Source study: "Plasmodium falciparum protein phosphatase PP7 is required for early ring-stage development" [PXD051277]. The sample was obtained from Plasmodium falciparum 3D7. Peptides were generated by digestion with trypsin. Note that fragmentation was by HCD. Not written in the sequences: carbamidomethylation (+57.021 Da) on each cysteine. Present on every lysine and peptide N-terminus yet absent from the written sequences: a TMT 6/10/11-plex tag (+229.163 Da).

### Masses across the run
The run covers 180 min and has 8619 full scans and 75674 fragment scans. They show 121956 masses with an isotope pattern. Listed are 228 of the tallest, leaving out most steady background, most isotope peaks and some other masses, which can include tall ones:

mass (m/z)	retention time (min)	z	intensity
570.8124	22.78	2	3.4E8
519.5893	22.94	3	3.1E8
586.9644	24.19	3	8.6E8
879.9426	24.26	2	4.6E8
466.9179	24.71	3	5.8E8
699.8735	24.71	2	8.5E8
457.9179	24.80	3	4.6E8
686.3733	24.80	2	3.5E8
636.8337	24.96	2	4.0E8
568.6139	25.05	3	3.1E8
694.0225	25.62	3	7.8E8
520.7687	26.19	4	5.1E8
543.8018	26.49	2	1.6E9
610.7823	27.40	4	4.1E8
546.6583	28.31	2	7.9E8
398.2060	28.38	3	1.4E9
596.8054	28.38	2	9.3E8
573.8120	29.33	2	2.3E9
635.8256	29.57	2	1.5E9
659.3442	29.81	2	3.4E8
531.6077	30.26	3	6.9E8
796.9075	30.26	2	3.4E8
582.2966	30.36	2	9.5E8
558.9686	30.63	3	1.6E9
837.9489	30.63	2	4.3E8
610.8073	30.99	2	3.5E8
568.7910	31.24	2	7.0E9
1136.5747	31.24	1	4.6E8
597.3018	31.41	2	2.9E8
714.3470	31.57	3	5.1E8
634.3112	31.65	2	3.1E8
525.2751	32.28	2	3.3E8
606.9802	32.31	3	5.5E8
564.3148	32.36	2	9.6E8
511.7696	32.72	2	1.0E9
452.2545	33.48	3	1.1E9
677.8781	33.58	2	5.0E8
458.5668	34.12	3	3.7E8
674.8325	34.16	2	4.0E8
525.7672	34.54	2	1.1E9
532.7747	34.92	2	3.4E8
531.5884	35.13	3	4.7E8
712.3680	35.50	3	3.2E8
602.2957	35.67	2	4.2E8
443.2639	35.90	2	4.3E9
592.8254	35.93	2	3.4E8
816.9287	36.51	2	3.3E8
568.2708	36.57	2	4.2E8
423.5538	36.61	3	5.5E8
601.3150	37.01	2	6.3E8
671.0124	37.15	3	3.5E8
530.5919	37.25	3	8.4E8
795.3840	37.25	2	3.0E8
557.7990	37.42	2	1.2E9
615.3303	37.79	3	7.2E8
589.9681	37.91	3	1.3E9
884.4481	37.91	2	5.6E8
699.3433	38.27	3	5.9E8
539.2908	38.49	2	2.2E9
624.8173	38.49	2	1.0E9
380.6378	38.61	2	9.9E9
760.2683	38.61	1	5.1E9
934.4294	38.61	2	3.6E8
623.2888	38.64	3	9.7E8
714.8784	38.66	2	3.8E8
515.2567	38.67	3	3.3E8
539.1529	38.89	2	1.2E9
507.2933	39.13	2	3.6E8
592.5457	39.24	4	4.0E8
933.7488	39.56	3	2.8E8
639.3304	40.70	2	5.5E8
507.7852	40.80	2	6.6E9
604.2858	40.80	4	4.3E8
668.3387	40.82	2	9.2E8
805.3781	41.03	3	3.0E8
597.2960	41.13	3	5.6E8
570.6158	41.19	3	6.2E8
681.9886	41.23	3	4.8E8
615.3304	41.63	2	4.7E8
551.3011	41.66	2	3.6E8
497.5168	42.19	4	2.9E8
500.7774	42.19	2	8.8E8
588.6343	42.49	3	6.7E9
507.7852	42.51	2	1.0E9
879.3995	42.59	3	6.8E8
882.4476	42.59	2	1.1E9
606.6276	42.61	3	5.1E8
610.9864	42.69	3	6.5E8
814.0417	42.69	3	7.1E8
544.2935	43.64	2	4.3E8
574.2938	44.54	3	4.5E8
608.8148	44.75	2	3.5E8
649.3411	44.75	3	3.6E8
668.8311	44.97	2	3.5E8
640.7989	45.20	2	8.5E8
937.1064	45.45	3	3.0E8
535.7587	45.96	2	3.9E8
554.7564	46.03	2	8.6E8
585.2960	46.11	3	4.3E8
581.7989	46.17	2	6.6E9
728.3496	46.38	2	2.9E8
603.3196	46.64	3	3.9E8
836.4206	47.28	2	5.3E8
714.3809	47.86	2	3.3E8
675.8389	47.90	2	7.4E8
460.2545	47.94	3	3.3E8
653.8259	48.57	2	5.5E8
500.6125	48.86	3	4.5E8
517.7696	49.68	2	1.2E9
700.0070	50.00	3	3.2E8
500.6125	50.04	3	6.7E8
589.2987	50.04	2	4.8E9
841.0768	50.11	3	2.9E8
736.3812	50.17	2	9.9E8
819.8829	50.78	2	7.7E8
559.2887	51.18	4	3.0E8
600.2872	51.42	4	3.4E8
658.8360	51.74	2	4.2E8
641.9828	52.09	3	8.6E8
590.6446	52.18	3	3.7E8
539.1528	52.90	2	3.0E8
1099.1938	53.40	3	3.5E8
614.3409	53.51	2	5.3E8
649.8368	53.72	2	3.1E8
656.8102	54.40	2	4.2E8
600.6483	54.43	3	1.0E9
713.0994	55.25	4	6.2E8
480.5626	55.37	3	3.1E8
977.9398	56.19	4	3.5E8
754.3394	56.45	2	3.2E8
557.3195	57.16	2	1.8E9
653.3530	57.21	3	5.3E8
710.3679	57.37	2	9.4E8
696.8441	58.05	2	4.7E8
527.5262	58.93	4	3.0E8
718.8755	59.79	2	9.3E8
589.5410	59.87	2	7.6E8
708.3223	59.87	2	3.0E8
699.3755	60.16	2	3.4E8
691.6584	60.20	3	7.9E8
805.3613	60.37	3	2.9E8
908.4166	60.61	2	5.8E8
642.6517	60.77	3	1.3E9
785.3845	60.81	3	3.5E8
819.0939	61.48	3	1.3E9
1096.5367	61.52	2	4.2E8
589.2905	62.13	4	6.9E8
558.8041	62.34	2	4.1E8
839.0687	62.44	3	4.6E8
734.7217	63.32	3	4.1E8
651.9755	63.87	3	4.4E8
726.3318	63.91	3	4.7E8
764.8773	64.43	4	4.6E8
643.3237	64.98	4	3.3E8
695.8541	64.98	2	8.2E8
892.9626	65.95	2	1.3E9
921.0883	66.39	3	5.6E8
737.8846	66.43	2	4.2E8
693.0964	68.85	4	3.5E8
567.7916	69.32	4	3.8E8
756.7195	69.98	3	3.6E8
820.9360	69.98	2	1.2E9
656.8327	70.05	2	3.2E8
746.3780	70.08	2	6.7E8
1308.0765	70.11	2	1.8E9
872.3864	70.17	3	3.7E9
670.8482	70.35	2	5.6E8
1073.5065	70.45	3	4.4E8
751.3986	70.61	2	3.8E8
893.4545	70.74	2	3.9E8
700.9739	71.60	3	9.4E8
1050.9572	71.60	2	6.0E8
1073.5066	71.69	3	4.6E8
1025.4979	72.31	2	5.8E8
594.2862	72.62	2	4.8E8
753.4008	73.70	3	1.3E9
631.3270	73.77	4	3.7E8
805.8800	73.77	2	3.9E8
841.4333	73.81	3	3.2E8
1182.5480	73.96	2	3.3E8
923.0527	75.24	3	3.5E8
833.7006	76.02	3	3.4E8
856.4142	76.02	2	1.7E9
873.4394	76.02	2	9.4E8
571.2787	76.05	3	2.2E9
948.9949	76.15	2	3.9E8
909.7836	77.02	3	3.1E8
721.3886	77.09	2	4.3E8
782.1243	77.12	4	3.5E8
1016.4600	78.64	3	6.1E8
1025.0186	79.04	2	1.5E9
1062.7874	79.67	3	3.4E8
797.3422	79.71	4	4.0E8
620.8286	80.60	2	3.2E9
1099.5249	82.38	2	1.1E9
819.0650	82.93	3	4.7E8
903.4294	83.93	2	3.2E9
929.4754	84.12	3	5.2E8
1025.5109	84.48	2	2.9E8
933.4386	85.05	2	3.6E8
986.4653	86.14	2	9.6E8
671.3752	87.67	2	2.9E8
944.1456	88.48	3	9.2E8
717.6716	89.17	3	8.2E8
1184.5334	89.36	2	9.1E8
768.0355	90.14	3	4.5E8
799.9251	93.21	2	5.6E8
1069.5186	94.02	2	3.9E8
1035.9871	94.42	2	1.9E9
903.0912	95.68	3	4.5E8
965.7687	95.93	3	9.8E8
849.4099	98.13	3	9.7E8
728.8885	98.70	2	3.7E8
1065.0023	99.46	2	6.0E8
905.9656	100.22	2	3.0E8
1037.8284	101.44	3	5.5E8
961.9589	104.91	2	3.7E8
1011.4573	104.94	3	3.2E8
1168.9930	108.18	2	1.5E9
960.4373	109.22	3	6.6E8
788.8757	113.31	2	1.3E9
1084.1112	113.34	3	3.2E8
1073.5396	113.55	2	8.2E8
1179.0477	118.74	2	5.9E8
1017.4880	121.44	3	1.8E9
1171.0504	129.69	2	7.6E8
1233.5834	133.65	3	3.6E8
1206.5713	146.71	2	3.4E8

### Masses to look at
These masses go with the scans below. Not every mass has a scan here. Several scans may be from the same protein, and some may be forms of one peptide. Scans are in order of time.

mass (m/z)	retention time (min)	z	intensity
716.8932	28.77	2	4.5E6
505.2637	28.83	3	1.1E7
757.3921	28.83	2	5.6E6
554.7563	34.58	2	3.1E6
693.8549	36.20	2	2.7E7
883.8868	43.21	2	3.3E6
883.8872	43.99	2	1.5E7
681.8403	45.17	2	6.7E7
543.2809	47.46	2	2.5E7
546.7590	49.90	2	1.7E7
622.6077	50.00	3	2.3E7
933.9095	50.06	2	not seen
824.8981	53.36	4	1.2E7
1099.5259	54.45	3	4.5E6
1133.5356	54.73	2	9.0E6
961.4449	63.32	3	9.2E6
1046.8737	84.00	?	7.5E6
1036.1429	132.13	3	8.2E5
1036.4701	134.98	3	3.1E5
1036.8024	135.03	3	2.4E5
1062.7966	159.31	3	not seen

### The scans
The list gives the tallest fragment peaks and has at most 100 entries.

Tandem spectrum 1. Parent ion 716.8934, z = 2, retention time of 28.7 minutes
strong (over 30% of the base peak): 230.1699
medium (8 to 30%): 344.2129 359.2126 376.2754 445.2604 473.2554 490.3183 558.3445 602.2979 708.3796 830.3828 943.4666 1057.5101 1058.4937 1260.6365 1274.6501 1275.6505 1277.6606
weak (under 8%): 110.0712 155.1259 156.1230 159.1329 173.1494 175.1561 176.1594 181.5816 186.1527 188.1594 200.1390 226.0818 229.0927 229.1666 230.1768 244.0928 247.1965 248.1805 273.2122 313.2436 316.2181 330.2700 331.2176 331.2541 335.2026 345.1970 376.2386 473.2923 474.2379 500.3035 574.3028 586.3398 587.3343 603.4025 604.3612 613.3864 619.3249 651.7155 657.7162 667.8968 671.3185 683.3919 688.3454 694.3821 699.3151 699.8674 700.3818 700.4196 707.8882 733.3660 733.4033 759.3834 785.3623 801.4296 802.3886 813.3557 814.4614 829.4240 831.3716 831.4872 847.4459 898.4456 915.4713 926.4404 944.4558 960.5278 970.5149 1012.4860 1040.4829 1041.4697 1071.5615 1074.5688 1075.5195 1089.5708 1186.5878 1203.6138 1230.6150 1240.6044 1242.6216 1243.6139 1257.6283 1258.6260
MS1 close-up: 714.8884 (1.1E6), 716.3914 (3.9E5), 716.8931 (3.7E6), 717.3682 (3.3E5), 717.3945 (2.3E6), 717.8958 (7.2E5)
Peptide matches:
* ENINENNK	0.98
Source protein: diphosphoinositol-pentakisphosphate 1-kinase (PF3D7_1430300, Q8ILG1)
Matched peaks:
376.28 → y1
490.32 → y2
604.36 → y3
733.40 → y4
847.45 → y5
960.53 → y6
1074.57 → y7
359.21 → b1
473.26 → b2
586.34 → b3
700.38 → b4
829.42 → b5
943.47 → b6
1057.51 → b7
473.29 → y2-NH3
587.33 → y3-NH3
926.44 → b6-NH3
1040.48 → b7-NH3
331.22 → a1
445.26 → a2
558.34 → a3
801.43 → a5
915.47 → a6
707.89 → precursor-H2O^2
708.38 → precursor-NH3^2
230.17 → tag ion

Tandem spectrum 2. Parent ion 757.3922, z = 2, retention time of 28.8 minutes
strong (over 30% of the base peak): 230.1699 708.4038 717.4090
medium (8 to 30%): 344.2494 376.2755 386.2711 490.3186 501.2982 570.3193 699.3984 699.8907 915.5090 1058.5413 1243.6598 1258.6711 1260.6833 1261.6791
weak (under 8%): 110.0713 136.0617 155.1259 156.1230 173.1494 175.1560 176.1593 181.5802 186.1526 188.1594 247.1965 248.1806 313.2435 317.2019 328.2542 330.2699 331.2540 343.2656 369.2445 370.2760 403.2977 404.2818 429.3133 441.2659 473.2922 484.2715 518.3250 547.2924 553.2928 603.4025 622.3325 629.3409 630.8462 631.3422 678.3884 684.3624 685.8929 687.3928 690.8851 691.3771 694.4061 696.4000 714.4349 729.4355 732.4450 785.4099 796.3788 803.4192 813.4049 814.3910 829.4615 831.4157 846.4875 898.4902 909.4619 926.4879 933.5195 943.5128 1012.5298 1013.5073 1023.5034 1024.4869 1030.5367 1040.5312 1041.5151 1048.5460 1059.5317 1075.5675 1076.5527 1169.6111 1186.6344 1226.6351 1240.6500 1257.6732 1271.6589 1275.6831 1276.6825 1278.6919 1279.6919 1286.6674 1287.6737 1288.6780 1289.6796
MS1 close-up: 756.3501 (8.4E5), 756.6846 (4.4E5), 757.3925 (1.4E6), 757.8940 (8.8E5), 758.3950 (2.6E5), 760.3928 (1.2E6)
Peptide matches:
* RDS[+79.9663]NEINK	0.99
Source protein: diphosphoinositol-pentakisphosphate 1-kinase (PF3D7_1430300, Q8ILG1)
Matched peaks:
376.28 → y1
490.32 → y2
603.40 → y3
732.45 → y4
846.49 → y5
386.27 → b1
501.30 → b2
473.29 → y2-NH3
714.43 → y4-H2O
829.46 → y5-NH3
915.51 → y6-H3PO4
1030.54 → y7-H3PO4
484.27 → b2-NH3
570.32 → b3-H3PO4
684.36 → b4-H3PO4
813.40 → b5-H3PO4
926.49 → b6-H3PO4
1040.53 → b7-H3PO4
708.40 → precursor-H3PO4^2
230.17 → tag ion

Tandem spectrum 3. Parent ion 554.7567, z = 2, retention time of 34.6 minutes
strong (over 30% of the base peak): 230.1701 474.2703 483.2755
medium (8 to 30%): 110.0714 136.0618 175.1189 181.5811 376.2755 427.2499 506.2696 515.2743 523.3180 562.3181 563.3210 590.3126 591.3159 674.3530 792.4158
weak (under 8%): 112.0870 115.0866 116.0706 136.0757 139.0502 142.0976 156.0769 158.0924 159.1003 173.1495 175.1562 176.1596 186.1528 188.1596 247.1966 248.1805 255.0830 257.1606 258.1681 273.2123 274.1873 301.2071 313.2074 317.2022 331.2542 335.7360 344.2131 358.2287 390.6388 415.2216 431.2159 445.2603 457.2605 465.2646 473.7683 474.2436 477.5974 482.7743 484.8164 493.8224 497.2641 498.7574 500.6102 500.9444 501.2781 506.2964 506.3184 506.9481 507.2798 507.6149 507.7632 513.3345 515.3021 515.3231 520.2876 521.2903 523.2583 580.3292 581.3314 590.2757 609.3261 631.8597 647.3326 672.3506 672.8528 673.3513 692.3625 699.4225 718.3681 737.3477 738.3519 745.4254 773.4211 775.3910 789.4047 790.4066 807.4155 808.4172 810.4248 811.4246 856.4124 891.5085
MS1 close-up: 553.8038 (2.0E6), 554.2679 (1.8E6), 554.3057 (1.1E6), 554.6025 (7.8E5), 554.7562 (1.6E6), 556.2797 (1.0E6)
Peptide matches:
* AGS[+79.9663]YM[+15.9949]VR	0.85
Source protein: diphosphoinositol-pentakisphosphate 1-kinase (PF3D7_1430300, Q8ILG1)
Matched peaks:
175.12 → y1
274.19 → y2
301.21 → b1
358.23 → b2
158.09 → y1-NH3
257.16 → y2-NH3
520.29 → y4-CH4SO
427.25 → b3-H3PO4
590.31 → b4-H3PO4
737.35 → b5-H3PO4
273.21 → a1
112.09 → imm. R-NH3
136.08 → imm. Y
230.17 → tag ion

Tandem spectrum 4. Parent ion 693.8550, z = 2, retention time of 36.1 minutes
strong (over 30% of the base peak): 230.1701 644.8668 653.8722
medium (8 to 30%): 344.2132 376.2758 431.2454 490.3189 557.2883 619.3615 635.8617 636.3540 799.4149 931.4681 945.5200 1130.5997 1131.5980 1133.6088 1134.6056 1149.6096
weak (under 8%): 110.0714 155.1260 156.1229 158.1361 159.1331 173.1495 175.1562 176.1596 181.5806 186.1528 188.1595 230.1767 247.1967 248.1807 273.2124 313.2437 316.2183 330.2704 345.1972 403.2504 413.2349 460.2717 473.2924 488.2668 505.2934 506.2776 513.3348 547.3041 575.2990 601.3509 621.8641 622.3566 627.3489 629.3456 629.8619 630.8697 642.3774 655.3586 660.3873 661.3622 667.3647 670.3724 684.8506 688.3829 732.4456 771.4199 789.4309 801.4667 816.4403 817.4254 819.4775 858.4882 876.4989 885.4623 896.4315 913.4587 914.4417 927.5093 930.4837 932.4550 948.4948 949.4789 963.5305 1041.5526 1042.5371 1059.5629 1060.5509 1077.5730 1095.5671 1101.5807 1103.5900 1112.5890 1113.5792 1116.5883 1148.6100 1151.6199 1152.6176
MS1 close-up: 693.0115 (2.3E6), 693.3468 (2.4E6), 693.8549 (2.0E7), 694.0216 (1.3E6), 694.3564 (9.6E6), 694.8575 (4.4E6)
Peptide matches:
* NSGS[+79.9663]LENK	0.99
Source protein: diphosphoinositol-pentakisphosphate 1-kinase (PF3D7_1430300, Q8ILG1)
Matched peaks:
376.28 → y1
490.32 → y2
619.36 → y3
732.45 → y4
344.21 → b1
431.25 → b2
488.27 → b3
473.29 → y2-NH3
601.35 → y3-H2O
801.47 → y5-H3PO4
858.49 → y6-H3PO4
945.52 → y7-H3PO4
413.23 → b2-H2O
557.29 → b4-H3PO4
670.37 → b5-H3PO4
799.41 → b6-H3PO4
913.46 → b7-H3PO4
316.22 → a1
403.25 → a2
460.27 → a3
644.87 → precursor-H3PO4^2
684.85 → precursor-H2O^2
230.17 → tag ion

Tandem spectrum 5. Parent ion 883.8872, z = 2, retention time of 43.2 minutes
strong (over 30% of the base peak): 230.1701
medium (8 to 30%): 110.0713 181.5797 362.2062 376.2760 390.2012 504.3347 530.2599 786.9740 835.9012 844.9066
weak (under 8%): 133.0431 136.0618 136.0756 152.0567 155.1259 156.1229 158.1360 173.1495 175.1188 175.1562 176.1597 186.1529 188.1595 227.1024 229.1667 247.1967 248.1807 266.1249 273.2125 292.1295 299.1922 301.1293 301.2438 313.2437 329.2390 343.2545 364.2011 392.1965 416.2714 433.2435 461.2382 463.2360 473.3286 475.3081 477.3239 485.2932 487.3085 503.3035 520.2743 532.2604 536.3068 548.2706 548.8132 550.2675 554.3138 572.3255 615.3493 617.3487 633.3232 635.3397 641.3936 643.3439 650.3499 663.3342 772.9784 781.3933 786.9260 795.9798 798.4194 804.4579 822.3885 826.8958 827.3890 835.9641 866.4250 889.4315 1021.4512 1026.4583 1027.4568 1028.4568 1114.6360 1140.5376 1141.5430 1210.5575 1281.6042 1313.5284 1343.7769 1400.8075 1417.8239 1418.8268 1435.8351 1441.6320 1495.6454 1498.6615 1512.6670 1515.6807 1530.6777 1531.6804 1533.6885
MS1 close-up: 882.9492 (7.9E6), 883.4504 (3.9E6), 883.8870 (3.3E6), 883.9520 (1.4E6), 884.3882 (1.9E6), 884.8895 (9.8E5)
Peptide matches:
* CAS[+79.9663]ICSENCK	0.98
Source protein: diphosphoinositol-pentakisphosphate 1-kinase (PF3D7_1430300, Q8ILG1)
Matched peaks:
376.28 → y1
536.31 → y2
650.35 → y3
866.43 → y5
1026.46 → y6
390.20 → b1
461.24 → b2
633.32 → y3-NH3
530.26 → b3-H3PO4
643.34 → b4-H3PO4
362.21 → a1
433.24 → a2
133.04 → imm. C(cam)
230.17 → tag ion
1027.46 → y6 13C

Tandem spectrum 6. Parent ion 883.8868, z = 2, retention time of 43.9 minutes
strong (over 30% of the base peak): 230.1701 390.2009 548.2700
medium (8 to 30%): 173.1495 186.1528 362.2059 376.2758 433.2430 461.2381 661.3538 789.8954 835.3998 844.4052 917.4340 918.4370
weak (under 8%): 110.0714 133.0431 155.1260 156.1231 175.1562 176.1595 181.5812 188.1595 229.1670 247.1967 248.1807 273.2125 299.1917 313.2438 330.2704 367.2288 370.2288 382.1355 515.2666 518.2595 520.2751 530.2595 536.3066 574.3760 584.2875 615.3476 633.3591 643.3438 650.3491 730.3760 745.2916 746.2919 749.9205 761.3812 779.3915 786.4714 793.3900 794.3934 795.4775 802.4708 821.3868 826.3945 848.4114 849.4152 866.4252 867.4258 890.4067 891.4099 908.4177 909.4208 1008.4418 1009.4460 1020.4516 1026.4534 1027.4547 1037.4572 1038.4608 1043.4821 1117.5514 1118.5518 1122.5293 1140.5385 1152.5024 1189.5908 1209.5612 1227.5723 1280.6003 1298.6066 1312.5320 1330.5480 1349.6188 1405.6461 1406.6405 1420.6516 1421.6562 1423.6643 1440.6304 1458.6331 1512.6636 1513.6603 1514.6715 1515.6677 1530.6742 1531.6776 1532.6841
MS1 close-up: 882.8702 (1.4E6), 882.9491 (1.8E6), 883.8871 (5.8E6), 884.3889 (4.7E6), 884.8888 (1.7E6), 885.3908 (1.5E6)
The same precursor as scan 5. A modification may sit on another residue here, which would move the fragments between the two sites. Shared peaks include scan 5's b1, b2, y1, y2 and y3.
Peptide matches:
* CASICS[+79.9663]ENCK	0.99
Source protein: diphosphoinositol-pentakisphosphate 1-kinase (PF3D7_1430300, Q8ILG1)
Matched peaks:
376.28 → y1
536.31 → y2
650.35 → y3
779.39 → y4
390.20 → b1
461.24 → b2
548.27 → b3
661.35 → b4
821.39 → b5
761.38 → y4-H2O
848.41 → y5-H3PO4
1008.44 → y6-H3PO4
530.26 → b3-H2O
643.34 → b4-H2O
890.41 → b6-H3PO4
362.21 → a1
433.24 → a2
520.28 → a3
633.36 → a4
793.39 → a5
133.04 → imm. C(cam)
230.17 → tag ion

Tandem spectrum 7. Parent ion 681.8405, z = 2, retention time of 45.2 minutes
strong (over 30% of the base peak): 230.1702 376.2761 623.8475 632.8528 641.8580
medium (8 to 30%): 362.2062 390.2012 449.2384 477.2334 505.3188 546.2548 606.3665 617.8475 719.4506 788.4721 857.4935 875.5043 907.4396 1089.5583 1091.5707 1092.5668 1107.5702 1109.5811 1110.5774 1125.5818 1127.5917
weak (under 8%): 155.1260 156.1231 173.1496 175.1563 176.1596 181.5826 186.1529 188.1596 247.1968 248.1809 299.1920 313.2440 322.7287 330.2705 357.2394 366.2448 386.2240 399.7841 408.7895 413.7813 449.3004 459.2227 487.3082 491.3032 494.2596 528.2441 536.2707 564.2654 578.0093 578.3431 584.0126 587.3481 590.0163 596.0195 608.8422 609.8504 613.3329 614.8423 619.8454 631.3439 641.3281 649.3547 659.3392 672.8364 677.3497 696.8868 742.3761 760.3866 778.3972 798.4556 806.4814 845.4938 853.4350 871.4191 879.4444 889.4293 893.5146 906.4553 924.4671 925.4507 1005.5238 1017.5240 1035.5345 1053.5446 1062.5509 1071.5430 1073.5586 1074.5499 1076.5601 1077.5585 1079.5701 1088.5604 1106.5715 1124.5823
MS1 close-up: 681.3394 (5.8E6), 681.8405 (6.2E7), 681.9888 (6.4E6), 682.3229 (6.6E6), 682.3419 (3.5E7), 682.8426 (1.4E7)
Peptide matches:
* CSS[+79.9663]LTEK	0.90
* CSSLT[+79.9663]EK	0.05
Source protein: diphosphoinositol-pentakisphosphate 1-kinase (PF3D7_1430300, Q8ILG1)
Matched peaks, taking the likeliest candidate:
376.28 → y1
505.32 → y2
606.37 → y3
719.45 → y4
390.20 → b1
477.23 → b2
487.31 → y2-H2O
788.47 → y5-H3PO4
875.50 → y6-H3PO4
459.22 → b2-H2O
546.25 → b3-H3PO4
659.34 → b4-H3PO4
760.39 → b5-H3PO4
889.43 → b6-H3PO4
362.21 → a1
449.24 → a2
632.85 → precursor-H3PO4^2
672.84 → precursor-H2O^2
230.17 → tag ion

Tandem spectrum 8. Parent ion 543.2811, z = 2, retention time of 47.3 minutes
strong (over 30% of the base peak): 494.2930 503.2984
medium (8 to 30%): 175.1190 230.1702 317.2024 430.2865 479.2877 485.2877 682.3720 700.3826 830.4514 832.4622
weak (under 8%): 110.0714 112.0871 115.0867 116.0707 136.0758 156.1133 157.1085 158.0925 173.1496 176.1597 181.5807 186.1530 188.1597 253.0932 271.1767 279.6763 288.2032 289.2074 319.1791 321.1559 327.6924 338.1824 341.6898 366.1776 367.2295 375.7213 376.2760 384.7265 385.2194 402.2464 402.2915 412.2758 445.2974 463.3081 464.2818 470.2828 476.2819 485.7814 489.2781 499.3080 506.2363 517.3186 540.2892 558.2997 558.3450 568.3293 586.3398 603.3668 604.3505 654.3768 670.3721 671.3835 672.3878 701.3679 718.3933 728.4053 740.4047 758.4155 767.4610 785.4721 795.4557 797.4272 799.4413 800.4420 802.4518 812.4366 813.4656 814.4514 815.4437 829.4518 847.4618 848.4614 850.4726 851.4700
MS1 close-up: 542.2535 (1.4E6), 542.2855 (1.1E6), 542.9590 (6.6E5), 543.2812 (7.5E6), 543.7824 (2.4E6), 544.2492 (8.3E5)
Peptide matches:
* SIS[+79.9663]SNLR	0.60
* SISS[+79.9663]NLR	0.35
Source protein: diphosphoinositol-pentakisphosphate 1-kinase (PF3D7_1430300, Q8ILG1)
Matched peaks, taking the likeliest candidate:
175.12 → y1
288.20 → y2
402.25 → y3
489.28 → y4
317.20 → b1
430.29 → b2
157.11 → y1-H2O
158.09 → y1-NH3
271.18 → y2-NH3
385.22 → y3-NH3
558.30 → y5-H3PO4
671.38 → y6-H3PO4
412.28 → b2-H2O
499.31 → b3-H3PO4
586.34 → b4-H3PO4
700.38 → b5-H3PO4
813.47 → b6-H3PO4
289.21 → a1
402.29 → a2
494.29 → precursor-H3PO4^2
112.09 → imm. R-NH3
230.17 → tag ion

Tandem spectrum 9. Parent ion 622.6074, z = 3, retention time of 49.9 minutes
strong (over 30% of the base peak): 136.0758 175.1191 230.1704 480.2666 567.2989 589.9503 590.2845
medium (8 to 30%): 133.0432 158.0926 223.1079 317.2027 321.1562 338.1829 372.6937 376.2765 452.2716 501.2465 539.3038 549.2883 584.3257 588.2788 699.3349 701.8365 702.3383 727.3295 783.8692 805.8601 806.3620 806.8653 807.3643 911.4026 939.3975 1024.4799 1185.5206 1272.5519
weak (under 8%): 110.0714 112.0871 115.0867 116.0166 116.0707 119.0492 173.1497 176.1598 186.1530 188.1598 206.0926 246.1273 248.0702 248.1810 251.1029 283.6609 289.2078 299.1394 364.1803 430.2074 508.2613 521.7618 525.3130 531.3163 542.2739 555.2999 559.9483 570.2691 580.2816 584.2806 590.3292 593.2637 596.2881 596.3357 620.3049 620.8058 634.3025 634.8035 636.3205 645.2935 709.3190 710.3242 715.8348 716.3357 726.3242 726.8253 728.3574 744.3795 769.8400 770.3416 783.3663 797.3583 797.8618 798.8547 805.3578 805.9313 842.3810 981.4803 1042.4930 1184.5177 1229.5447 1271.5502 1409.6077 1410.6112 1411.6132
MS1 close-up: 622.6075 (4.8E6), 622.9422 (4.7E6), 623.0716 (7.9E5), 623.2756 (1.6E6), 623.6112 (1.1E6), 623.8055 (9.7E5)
Peptide matches:
* SYSCIS[+79.9663]DRSYYR	0.99
Source protein: diphosphoinositol-pentakisphosphate 1-kinase (PF3D7_1430300, Q8ILG1)
Matched peaks:
175.12 → y1
338.18 → y2
501.25 → y3
588.28 → y4
744.38 → y5
372.69 → y5^2
430.21 → y6^2
317.20 → b1
480.27 → b2
567.30 → b3
727.33 → b4
158.09 → y1-NH3
321.16 → y2-NH3
570.27 → y4-H2O
364.18 → y5-NH3^2
842.38 → y6-NH3
726.32 → y11-H3PO4^2
549.29 → b3-H2O
709.32 → b4-H2O
634.30 → b9-H3PO4^2
715.83 → b10-H3PO4^2
797.36 → b11-H3PO4^2
289.21 → a1
452.27 → a2
539.30 → a3
699.33 → a4
589.95 → precursor-H3PO4^3
223.11 → internal YS-CO
248.07 → internal SC
251.10 → internal YS
112.09 → imm. R-NH3
133.04 → imm. C(cam)
136.08 → imm. Y
230.17 → tag ion
634.80 → b9-H3PO4^2 13C
716.34 → b10-H3PO4^2 13C
797.86 → b11-H3PO4^2 13C

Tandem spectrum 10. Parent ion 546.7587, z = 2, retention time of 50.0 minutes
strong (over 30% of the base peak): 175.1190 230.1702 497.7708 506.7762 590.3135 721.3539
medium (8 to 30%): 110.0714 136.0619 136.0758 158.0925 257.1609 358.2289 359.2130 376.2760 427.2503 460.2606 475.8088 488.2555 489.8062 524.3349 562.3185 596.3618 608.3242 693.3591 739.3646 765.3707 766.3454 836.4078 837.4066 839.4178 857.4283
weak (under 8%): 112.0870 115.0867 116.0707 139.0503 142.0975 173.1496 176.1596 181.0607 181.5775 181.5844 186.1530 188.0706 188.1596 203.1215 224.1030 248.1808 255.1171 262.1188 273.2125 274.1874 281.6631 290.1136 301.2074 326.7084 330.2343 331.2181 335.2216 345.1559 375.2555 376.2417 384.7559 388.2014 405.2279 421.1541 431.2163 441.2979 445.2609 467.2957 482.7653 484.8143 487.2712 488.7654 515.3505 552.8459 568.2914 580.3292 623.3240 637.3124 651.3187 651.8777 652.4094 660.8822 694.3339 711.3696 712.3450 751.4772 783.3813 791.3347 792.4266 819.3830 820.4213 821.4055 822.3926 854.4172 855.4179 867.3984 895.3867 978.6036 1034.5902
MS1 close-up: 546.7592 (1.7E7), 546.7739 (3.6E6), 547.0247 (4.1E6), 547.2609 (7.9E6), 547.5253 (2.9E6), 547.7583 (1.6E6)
Against scan 3, this peptide measures about 16.00 Da lighter. Recurring here: scan 3's b1, b2, y1 and y2.
Peptide matches:
* AGS[+79.9663]YMVR	0.99
Source protein: diphosphoinositol-pentakisphosphate 1-kinase (PF3D7_1430300, Q8ILG1)
Matched peaks:
175.12 → y1
274.19 → y2
405.23 → y3
568.29 → y4
301.21 → b1
358.23 → b2
158.09 → y1-NH3
257.16 → y2-NH3
388.20 → y3-NH3
637.31 → y5-H3PO4
694.33 → y6-H3PO4
427.25 → b3-H3PO4
590.31 → b4-H3PO4
721.35 → b5-H3PO4
820.42 → b6-H3PO4
273.21 → a1
330.23 → a2
497.77 → precursor-H3PO4^2
112.09 → imm. R-NH3
136.08 → imm. Y
230.17 → tag ion

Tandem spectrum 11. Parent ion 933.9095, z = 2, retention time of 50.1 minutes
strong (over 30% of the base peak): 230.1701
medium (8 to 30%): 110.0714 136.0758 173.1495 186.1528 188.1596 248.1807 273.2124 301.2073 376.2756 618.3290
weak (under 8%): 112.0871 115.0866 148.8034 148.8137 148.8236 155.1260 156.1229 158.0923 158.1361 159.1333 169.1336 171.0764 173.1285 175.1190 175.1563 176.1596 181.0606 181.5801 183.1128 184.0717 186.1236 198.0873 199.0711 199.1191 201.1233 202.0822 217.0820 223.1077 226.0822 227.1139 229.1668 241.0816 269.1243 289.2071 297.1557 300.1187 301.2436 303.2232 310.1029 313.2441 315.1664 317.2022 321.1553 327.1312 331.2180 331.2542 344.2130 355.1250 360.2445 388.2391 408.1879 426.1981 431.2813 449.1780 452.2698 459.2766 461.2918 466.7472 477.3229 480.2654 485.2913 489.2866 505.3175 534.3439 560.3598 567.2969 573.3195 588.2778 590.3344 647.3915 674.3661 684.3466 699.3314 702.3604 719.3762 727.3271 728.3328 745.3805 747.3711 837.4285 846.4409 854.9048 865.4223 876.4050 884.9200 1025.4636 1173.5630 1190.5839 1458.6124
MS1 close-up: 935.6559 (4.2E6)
Peptide matches:
* SYSCIS[+79.9663]DRSYYR at M+1	0.65
Source protein: diphosphoinositol-pentakisphosphate 1-kinase (PF3D7_1430300, Q8ILG1), if the peptide is right
Matched peaks:
175.12 → y1
588.28 → y4
317.20 → b1
480.27 → b2
567.30 → b3
727.33 → b4
158.09 → y1-NH3
321.16 → y2-NH3
289.21 → a1
452.27 → a2
699.33 → a4
112.09 → imm. R-NH3
136.08 → imm. Y
230.17 → tag ion
728.33 → b4 13C

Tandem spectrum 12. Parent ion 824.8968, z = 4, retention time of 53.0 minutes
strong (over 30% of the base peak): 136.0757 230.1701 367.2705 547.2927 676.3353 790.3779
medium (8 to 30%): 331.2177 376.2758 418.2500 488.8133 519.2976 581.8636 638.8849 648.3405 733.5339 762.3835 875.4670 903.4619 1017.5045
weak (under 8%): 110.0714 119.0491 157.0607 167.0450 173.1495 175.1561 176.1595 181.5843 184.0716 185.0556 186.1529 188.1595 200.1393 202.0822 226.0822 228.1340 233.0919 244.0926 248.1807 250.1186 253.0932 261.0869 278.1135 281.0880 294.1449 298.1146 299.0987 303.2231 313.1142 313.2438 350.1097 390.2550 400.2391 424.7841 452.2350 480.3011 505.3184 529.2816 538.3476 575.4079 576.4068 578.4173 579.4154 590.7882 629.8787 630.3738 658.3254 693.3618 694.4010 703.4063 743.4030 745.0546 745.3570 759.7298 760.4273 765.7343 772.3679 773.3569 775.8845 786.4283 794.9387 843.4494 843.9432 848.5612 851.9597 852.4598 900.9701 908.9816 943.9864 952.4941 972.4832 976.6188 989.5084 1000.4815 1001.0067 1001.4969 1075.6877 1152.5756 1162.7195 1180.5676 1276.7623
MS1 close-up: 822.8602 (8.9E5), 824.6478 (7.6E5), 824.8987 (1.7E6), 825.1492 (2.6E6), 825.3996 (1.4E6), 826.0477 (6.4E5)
Peptide matches:
* TSEENINYNSNNS[+79.9663]NENSVQDKK at M+1	0.90
Source protein: RNA-binding protein musashi, putative (PF3D7_0916700, Q8I2Y5)
Matched peaks:
376.28 → y1
733.53 → y2
367.27 → y2^2
848.56 → y3
424.78 → y3^2
976.62 → y4
488.81 → y4^2
1075.69 → y5
538.35 → y5^2
1162.72 → y6
581.86 → y6^2
1276.76 → y7
638.88 → y7^2
703.41 → y8^2
760.43 → y9^2
331.22 → b1
418.25 → b2
547.29 → b3
676.34 → b4
790.38 → b5
903.46 → b6
1017.50 → b7
1180.57 → b8
480.30 → y4-NH3^2
629.88 → y7-H2O^2
630.37 → y7-NH3^2
694.40 → y8-H2O^2
794.94 → y10-H3PO4^2
851.96 → y11-H3PO4^2
908.98 → y12-H3PO4^2
952.49 → y13-H3PO4^2
400.24 → b2-H2O
529.28 → b3-H2O
658.33 → b4-H2O
772.37 → b5-H2O
773.36 → b5-NH3
1000.48 → b7-NH3
303.22 → a1
390.26 → a2
519.30 → a3
648.34 → a4
762.38 → a5
875.47 → a6
989.51 → a7
1152.58 → a8
184.07 → internal NS-H2O
200.14 → internal NI-CO
202.08 → internal NS
226.08 → internal EN-H2O
228.13 → internal NI
244.09 → internal EN
250.12 → internal NY-CO
278.11 → internal NY
136.08 → imm. Y
230.17 → tag ion
852.46 → y11-H3PO4^2 13C

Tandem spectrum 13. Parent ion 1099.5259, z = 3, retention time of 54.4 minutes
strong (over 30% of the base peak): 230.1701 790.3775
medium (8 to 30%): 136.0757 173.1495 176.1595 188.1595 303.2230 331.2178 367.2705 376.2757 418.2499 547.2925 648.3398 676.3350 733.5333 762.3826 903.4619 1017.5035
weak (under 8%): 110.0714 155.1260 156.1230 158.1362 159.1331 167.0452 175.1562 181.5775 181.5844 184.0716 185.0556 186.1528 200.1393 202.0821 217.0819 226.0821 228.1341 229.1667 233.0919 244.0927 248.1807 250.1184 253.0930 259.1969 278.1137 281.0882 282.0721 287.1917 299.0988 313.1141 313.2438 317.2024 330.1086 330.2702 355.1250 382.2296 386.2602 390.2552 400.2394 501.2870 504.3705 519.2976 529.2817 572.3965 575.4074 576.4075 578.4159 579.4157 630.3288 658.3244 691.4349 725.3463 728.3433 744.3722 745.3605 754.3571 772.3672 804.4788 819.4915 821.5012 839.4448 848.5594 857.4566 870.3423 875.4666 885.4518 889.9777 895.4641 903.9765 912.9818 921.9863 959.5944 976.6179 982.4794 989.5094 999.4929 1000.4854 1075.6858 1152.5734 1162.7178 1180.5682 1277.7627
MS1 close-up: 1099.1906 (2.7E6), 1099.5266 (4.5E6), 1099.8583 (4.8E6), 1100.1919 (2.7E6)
Peptide matches:
* TSEENINYNS[+79.9663]NNSNENSVQDKK at M+1	0.90
Source protein: RNA-binding protein musashi, putative (PF3D7_0916700, Q8I2Y5)
Matched peaks:
376.28 → y1
733.53 → y2
367.27 → y2^2
848.56 → y3
976.62 → y4
1075.69 → y5
1162.72 → y6
331.22 → b1
418.25 → b2
547.29 → b3
676.34 → b4
790.38 → b5
903.46 → b6
1017.50 → b7
1180.57 → b8
959.59 → y4-NH3
400.24 → b2-H2O
529.28 → b3-H2O
658.32 → b4-H2O
772.37 → b5-H2O
885.45 → b6-H2O
999.49 → b7-H2O
1000.49 → b7-NH3
303.22 → a1
390.26 → a2
519.30 → a3
648.34 → a4
762.38 → a5
875.47 → a6
989.51 → a7
1152.57 → a8
184.07 → internal NS-H2O
200.14 → internal NI-CO
202.08 → internal NS
217.08 → internal SE
226.08 → internal EN-H2O
228.13 → internal NI
244.09 → internal EN
250.12 → internal NY-CO
278.11 → internal NY
136.08 → imm. Y
230.17 → tag ion

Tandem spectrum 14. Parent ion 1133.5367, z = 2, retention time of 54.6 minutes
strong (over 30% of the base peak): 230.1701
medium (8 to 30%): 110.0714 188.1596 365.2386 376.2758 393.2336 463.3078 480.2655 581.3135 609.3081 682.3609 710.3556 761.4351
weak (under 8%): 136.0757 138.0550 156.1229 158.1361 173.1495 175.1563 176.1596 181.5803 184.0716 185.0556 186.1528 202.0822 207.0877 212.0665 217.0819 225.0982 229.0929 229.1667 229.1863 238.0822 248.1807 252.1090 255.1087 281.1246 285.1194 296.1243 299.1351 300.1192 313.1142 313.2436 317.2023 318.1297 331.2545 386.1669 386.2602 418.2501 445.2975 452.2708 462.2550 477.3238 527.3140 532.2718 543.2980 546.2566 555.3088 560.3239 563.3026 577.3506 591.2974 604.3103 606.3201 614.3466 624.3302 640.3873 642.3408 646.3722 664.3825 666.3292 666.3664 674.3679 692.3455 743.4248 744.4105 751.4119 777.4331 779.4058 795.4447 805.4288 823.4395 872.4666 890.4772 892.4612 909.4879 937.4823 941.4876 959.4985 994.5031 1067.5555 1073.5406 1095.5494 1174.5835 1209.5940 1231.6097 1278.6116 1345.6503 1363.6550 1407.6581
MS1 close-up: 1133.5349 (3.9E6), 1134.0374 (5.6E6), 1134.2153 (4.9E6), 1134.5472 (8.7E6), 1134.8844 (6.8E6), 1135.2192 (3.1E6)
Peptide matches:
* YSETINGTNS[+79.9663]EPSNSK	0.99
Source protein: diphosphoinositol-pentakisphosphate 1-kinase (PF3D7_1430300, Q8ILG1)
Matched peaks:
376.28 → y1
463.31 → y2
577.35 → y3
664.38 → y4
761.44 → y5
890.48 → y6
393.23 → b1
480.27 → b2
609.31 → b3
710.36 → b4
823.44 → b5
937.48 → b6
994.50 → b7
1095.55 → b8
1209.59 → b9
445.30 → y2-H2O
560.32 → y3-NH3
646.37 → y4-H2O
743.42 → y5-H2O
744.41 → y5-NH3
872.47 → y6-H2O
959.50 → y7-H3PO4
1073.54 → y8-H3PO4
1174.58 → y9-H3PO4
1231.61 → y10-H3PO4
1345.65 → y11-H3PO4
462.26 → b2-H2O
591.30 → b3-H2O
692.35 → b4-H2O
805.43 → b5-H2O
1278.61 → b10-H3PO4
1407.66 → b11-H3PO4
365.24 → a1
452.27 → a2
581.31 → a3
682.36 → a4
795.44 → a5
909.49 → a6
1067.56 → a8
184.07 → internal SN-H2O
202.08 → internal SN
217.08 → internal SE
281.12 → internal PSN-H2O
299.14 → internal PSN
300.12 → internal SET-H2O
318.13 → internal SET
386.17 → internal PSNS
136.08 → imm. Y
230.17 → tag ion

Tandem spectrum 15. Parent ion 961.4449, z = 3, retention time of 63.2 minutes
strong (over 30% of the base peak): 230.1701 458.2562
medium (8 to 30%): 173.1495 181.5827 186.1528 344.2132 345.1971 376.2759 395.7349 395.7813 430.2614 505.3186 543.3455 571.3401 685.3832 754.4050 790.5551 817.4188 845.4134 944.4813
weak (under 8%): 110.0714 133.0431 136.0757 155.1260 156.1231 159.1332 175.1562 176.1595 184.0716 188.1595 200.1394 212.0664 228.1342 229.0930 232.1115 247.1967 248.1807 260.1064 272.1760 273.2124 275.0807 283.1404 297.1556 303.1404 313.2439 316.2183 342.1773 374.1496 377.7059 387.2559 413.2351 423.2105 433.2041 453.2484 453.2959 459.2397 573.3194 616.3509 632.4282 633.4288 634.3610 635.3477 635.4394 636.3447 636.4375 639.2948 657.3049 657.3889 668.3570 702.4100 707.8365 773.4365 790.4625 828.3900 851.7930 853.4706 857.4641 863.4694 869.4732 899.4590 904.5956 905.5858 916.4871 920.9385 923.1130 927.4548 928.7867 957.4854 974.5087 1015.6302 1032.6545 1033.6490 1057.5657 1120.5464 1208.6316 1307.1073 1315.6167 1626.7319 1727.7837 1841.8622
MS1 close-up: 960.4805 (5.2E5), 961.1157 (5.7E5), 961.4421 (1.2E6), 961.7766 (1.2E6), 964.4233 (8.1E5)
Peptide matches:
* NNINCVITT[+79.9663]NNCYSDREEK	0.45
* NNINCVIT[+79.9663]TNNCYSDREEK	0.35
* NNINCVITTNNCYS[+79.9663]DREEK	0.20
Source protein: diphosphoinositol-pentakisphosphate 1-kinase (PF3D7_1430300, Q8ILG1)
Matched peaks, taking the likeliest candidate:
376.28 → y1
505.32 → y2
634.36 → y3
790.46 → y4
395.73 → y4^2
453.25 → y5^2
1315.62 → y8
344.21 → b1
458.26 → b2
571.34 → b3
685.38 → b4
845.41 → b5
944.48 → b6
1057.57 → b7
616.35 → y3-H2O
773.44 → y4-NH3
974.51 → y6-H2O
1626.73 → y11-H3PO4
1727.78 → y12-H3PO4
920.94 → y13-H3PO4^2
668.36 → b4-NH3
828.39 → b5-NH3
927.45 → b6-NH3
316.22 → a1
430.26 → a2
543.35 → a3
657.39 → a4
817.42 → a5
916.49 → a6
928.79 → precursor-H3PO4^3
200.14 → internal NI-CO
228.13 → internal NI
229.09 → internal NN
232.11 → internal CV-CO
260.11 → internal CV
275.08 → internal NC
342.18 → internal NIN
374.15 → internal NCV
133.04 → imm. C(cam)
136.08 → imm. Y
230.17 → tag ion

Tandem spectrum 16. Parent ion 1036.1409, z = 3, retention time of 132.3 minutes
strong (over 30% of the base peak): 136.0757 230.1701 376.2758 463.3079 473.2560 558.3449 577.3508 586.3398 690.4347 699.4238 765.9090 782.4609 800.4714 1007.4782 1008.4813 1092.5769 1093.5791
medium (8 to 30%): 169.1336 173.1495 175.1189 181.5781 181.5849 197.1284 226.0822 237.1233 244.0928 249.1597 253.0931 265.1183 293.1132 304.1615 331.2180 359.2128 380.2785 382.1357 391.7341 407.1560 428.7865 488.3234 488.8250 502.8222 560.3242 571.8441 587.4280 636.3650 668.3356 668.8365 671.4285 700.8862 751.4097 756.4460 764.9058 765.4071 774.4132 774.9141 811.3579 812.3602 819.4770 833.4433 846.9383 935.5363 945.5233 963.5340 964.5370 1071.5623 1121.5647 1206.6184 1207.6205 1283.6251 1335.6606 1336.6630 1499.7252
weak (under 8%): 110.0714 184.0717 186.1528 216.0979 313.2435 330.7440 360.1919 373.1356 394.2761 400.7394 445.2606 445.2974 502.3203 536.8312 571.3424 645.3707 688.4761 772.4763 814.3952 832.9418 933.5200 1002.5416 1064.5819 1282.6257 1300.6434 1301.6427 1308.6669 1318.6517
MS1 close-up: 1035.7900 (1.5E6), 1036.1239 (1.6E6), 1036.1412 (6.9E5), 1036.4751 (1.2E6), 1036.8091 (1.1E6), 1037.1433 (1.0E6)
Peptide matches:
* ENLLTYENEYINNS[+79.9663]S[+79.9663]NEINSK	0.65
* ENLLTYENEY[+79.9663]INNSS[+79.9663]NEINSK	0.30
* ENLLTYENEY[+79.9663]INNS[+79.9663]SNEINSK	0.05
Source protein: diphosphoinositol-pentakisphosphate 1-kinase (PF3D7_1430300, Q8ILG1)
Matched peaks, taking the likeliest candidate:
376.28 → y1
463.31 → y2
577.35 → y3
690.43 → y4
819.48 → y5
933.52 → y6
359.21 → b1
473.26 → b2
586.34 → b3
699.42 → b4
800.47 → b5
963.53 → b6
1092.58 → b7
1206.62 → b8
1335.66 → b9
445.30 → y2-H2O
560.32 → y3-NH3
1002.54 → y7-H3PO4
782.46 → b5-H2O
945.52 → b6-H2O
331.22 → a1
445.26 → a2
558.34 → a3
671.43 → a4
772.48 → a5
935.54 → a6
1064.58 → a7
216.10 → internal EN-CO
226.08 → internal EN-H2O
237.12 → internal TY-CO
244.09 → internal EN
265.12 → internal TY
293.11 → internal YE
373.14 → internal ENE
407.16 → internal YEN
136.08 → imm. Y
230.17 → tag ion
964.54 → b6 13C
1093.58 → b7 13C
1207.62 → b8 13C
1336.66 → b9 13C

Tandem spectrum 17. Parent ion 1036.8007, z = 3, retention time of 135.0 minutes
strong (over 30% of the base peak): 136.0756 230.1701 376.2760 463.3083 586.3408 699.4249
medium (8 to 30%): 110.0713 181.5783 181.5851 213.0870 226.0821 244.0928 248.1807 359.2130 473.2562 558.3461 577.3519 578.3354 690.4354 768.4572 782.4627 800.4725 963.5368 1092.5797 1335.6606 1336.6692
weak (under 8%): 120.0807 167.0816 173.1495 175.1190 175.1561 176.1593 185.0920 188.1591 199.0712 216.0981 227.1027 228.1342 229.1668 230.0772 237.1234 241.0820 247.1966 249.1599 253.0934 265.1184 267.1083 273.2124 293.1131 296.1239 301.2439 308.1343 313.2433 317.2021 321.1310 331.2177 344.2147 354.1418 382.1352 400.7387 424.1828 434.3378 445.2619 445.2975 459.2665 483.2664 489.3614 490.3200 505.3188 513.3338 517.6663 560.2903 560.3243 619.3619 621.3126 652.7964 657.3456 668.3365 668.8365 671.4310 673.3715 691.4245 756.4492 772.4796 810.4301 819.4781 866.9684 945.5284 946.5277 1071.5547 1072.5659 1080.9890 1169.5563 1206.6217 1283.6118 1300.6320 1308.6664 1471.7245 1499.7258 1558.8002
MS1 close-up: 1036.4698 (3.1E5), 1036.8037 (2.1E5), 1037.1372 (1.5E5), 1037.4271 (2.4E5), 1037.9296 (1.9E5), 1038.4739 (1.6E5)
Peptide matches:
* ENLLTYENEY[+79.9663]IN[+0.9840]NS[+79.9663]SNEINSK at M+1	0.30
* ENLLTYENEY[+79.9663]INN[+0.9840]S[+79.9663]SNEINSK at M+1	0.30
* ENLLTYENEY[+79.9663]INNS[+79.9663]SN[+0.9840]EINSK at M+1	0.20
* ENLLTYENEYINNS[+79.9663]S[+79.9663]NEINSK at M+2	0.10
Source protein: diphosphoinositol-pentakisphosphate 1-kinase (PF3D7_1430300, Q8ILG1)
Matched peaks, taking the likeliest candidate:
376.28 → y1
463.31 → y2
577.35 → y3
690.44 → y4
819.48 → y5
359.21 → b1
473.26 → b2
586.34 → b3
699.42 → b4
800.47 → b5
963.54 → b6
1092.58 → b7
1206.62 → b8
1335.66 → b9
445.30 → y2-H2O
560.32 → y3-NH3
782.46 → b5-H2O
945.53 → b6-H2O
331.22 → a1
445.26 → a2
558.35 → a3
671.43 → a4
772.48 → a5
216.10 → internal EN-CO
226.08 → internal EN-H2O
228.13 → internal NL
230.08 → internal N[+0.9840]N
237.12 → internal TY-CO
244.09 → internal EN
265.12 → internal TY
293.11 → internal YE
136.08 → imm. Y
230.17 → tag ion
946.53 → b6-H2O 13C
1336.67 → b9 13C

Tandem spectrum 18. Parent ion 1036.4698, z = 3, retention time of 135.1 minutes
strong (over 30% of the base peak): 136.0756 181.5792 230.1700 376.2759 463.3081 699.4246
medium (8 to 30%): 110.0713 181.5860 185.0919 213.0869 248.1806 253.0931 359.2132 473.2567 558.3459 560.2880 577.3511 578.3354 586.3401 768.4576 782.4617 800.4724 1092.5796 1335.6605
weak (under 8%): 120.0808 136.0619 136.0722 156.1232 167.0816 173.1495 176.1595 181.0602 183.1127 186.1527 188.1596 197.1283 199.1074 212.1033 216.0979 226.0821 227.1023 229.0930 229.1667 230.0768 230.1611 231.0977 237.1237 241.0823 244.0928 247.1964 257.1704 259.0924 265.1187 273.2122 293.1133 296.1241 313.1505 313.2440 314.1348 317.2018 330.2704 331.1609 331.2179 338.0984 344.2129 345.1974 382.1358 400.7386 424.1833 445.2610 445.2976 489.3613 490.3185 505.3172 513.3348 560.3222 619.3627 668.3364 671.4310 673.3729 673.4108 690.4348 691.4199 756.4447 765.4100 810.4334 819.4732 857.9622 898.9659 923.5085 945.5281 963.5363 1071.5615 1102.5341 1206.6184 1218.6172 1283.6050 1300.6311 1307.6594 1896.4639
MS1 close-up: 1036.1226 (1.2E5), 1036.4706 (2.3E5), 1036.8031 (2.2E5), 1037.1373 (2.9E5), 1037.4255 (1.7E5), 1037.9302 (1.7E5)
Peptide matches:
* ENLLTYENEYINNS[+79.9663]S[+79.9663]NEINSK at M+1	0.30
* ENLLTYENEY[+79.9663]INN[+0.9840]S[+79.9663]SNEINSK	0.20
* ENLLTYENEY[+79.9663]IN[+0.9840]NS[+79.9663]SNEINSK	0.15
* ENLLTYENEY[+79.9663]INNS[+79.9663]SN[+0.9840]EINSK	0.10
Source protein: diphosphoinositol-pentakisphosphate 1-kinase (PF3D7_1430300, Q8ILG1), if the peptide is right
Matched peaks, taking the likeliest candidate:
376.28 → y1
463.31 → y2
577.35 → y3
690.43 → y4
819.47 → y5
359.21 → b1
473.26 → b2
586.34 → b3
699.42 → b4
800.47 → b5
963.54 → b6
1092.58 → b7
1206.62 → b8
1335.66 → b9
445.30 → y2-H2O
560.32 → y3-NH3
673.41 → y4-NH3
782.46 → b5-H2O
945.53 → b6-H2O
331.22 → a1
445.26 → a2
558.35 → a3
671.43 → a4
136.08 → imm. Y
230.17 → tag ion

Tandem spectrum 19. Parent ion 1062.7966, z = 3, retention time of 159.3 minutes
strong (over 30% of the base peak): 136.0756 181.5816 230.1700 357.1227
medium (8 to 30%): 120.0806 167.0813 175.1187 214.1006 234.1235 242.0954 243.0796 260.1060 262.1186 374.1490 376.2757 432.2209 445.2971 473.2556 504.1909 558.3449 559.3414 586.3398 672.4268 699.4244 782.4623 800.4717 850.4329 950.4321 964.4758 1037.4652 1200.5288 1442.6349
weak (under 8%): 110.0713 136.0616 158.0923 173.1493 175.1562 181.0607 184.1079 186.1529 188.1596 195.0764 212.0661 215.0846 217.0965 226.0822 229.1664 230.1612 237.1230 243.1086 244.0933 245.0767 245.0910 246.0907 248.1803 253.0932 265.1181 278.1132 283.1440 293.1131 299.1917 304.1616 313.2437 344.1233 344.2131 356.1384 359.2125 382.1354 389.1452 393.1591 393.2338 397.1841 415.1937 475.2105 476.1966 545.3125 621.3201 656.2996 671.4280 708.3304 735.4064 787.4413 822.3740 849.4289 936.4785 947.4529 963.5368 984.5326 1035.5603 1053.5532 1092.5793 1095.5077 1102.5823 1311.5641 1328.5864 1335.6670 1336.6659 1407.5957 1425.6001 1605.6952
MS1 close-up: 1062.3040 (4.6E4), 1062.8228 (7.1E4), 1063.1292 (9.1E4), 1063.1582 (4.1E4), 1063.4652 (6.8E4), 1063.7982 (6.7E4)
Peptide matches:
* ENLLTYENEYINNS[+79.9663]S[+79.9663]NEINS[+79.9663]K	0.35
* ENLLTYENEY[+79.9663]INNS[+79.9663]SNEINS[+79.9663]K	0.30
* ENLLTYENEY[+79.9663]INNSS[+79.9663]NEINS[+79.9663]K	0.25
Source protein: diphosphoinositol-pentakisphosphate 1-kinase (PF3D7_1430300, Q8ILG1)
Matched peaks, taking the likeliest candidate:
376.28 → y1
359.21 → b1
473.26 → b2
586.34 → b3
699.42 → b4
800.47 → b5
963.54 → b6
1092.58 → b7
1335.67 → b9
445.30 → y2-H3PO4
559.34 → y3-H3PO4
672.43 → y4-H3PO4
782.46 → b5-H2O
558.34 → a3
671.43 → a4
136.08 → imm. Y
230.17 → tag ion
1336.67 → b9 13C

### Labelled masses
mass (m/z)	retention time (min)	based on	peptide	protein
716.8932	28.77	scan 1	ENINENNK	diphosphoinositol-pentakisphosphate 1-kinase (Q8ILG1)
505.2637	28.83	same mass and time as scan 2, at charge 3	RDS[+79.9663]NEINK	diphosphoinositol-pentakisphosphate 1-kinase (Q8ILG1)
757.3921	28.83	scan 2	RDS[+79.9663]NEINK	diphosphoinositol-pentakisphosphate 1-kinase (Q8ILG1)
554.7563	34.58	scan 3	AGS[+79.9663]YM[+15.9949]VR	diphosphoinositol-pentakisphosphate 1-kinase (Q8ILG1)
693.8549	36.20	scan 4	NSGS[+79.9663]LENK	diphosphoinositol-pentakisphosphate 1-kinase (Q8ILG1)
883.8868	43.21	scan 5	CAS[+79.9663]ICSENCK	diphosphoinositol-pentakisphosphate 1-kinase (Q8ILG1)
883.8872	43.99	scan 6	CASICS[+79.9663]ENCK	diphosphoinositol-pentakisphosphate 1-kinase (Q8ILG1)
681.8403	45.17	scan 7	CSS[+79.9663]LTEK (site uncertain)	diphosphoinositol-pentakisphosphate 1-kinase (Q8ILG1)
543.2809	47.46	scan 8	SIS[+79.9663]SNLR (site uncertain)	diphosphoinositol-pentakisphosphate 1-kinase (Q8ILG1)
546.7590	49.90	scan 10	AGS[+79.9663]YMVR	diphosphoinositol-pentakisphosphate 1-kinase (Q8ILG1)
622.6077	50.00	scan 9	SYSCIS[+79.9663]DRSYYR	diphosphoinositol-pentakisphosphate 1-kinase (Q8ILG1)
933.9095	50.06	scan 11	SYSCIS[+79.9663]DRSYYR at M+1 (uncertain)	diphosphoinositol-pentakisphosphate 1-kinase (Q8ILG1), if the peptide is right
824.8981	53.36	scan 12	TSEENINYNSNNS[+79.9663]NENSVQDKK at M+1	RNA-binding protein musashi, putative (Q8I2Y5)
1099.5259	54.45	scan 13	TSEENINYNS[+79.9663]NNSNENSVQDKK at M+1	RNA-binding protein musashi, putative (Q8I2Y5)
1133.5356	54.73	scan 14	YSETINGTNS[+79.9663]EPSNSK	diphosphoinositol-pentakisphosphate 1-kinase (Q8ILG1)
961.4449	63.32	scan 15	NNINCVITT[+79.9663]NNCYSDREEK (site uncertain)	diphosphoinositol-pentakisphosphate 1-kinase (Q8ILG1)
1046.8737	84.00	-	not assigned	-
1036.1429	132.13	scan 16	ENLLTYENEYINNS[+79.9663]S[+79.9663]NEINSK (site uncertain)	diphosphoinositol-pentakisphosphate 1-kinase (Q8ILG1)
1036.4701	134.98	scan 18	ENLLTYENEYINNS[+79.9663]S[+79.9663]NEINSK at M+1 (only a guess)	diphosphoinositol-pentakisphosphate 1-kinase (Q8ILG1), if the peptide is right
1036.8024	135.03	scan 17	ENLLTYENEY[+79.9663]IN[+0.9840]NS[+79.9663]SNEINSK at M+1 (modification uncertain)	diphosphoinositol-pentakisphosphate 1-kinase (Q8ILG1)
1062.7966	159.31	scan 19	ENLLTYENEYINNS[+79.9663]S[+79.9663]NEINS[+79.9663]K (site uncertain)	diphosphoinositol-pentakisphosphate 1-kinase (Q8ILG1)

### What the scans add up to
- Scans 1, 2, 3, 4, 5, 6, 7, 8, 9, 10, 14, 15, 16, 17 and 19: 11 peptides of diphosphoinositol-pentakisphosphate 1-kinase (PF3D7_1430300, Q8ILG1). These scans cover residues 525-532, 1237-1244, 1429-1438, 1456-1462, 1506-1521, 1743-1750, 2203-2221, 2346-2359, 2383-2403 and 2407-2418 of its 2657 residues. Scans 11 and 18 may belong here too.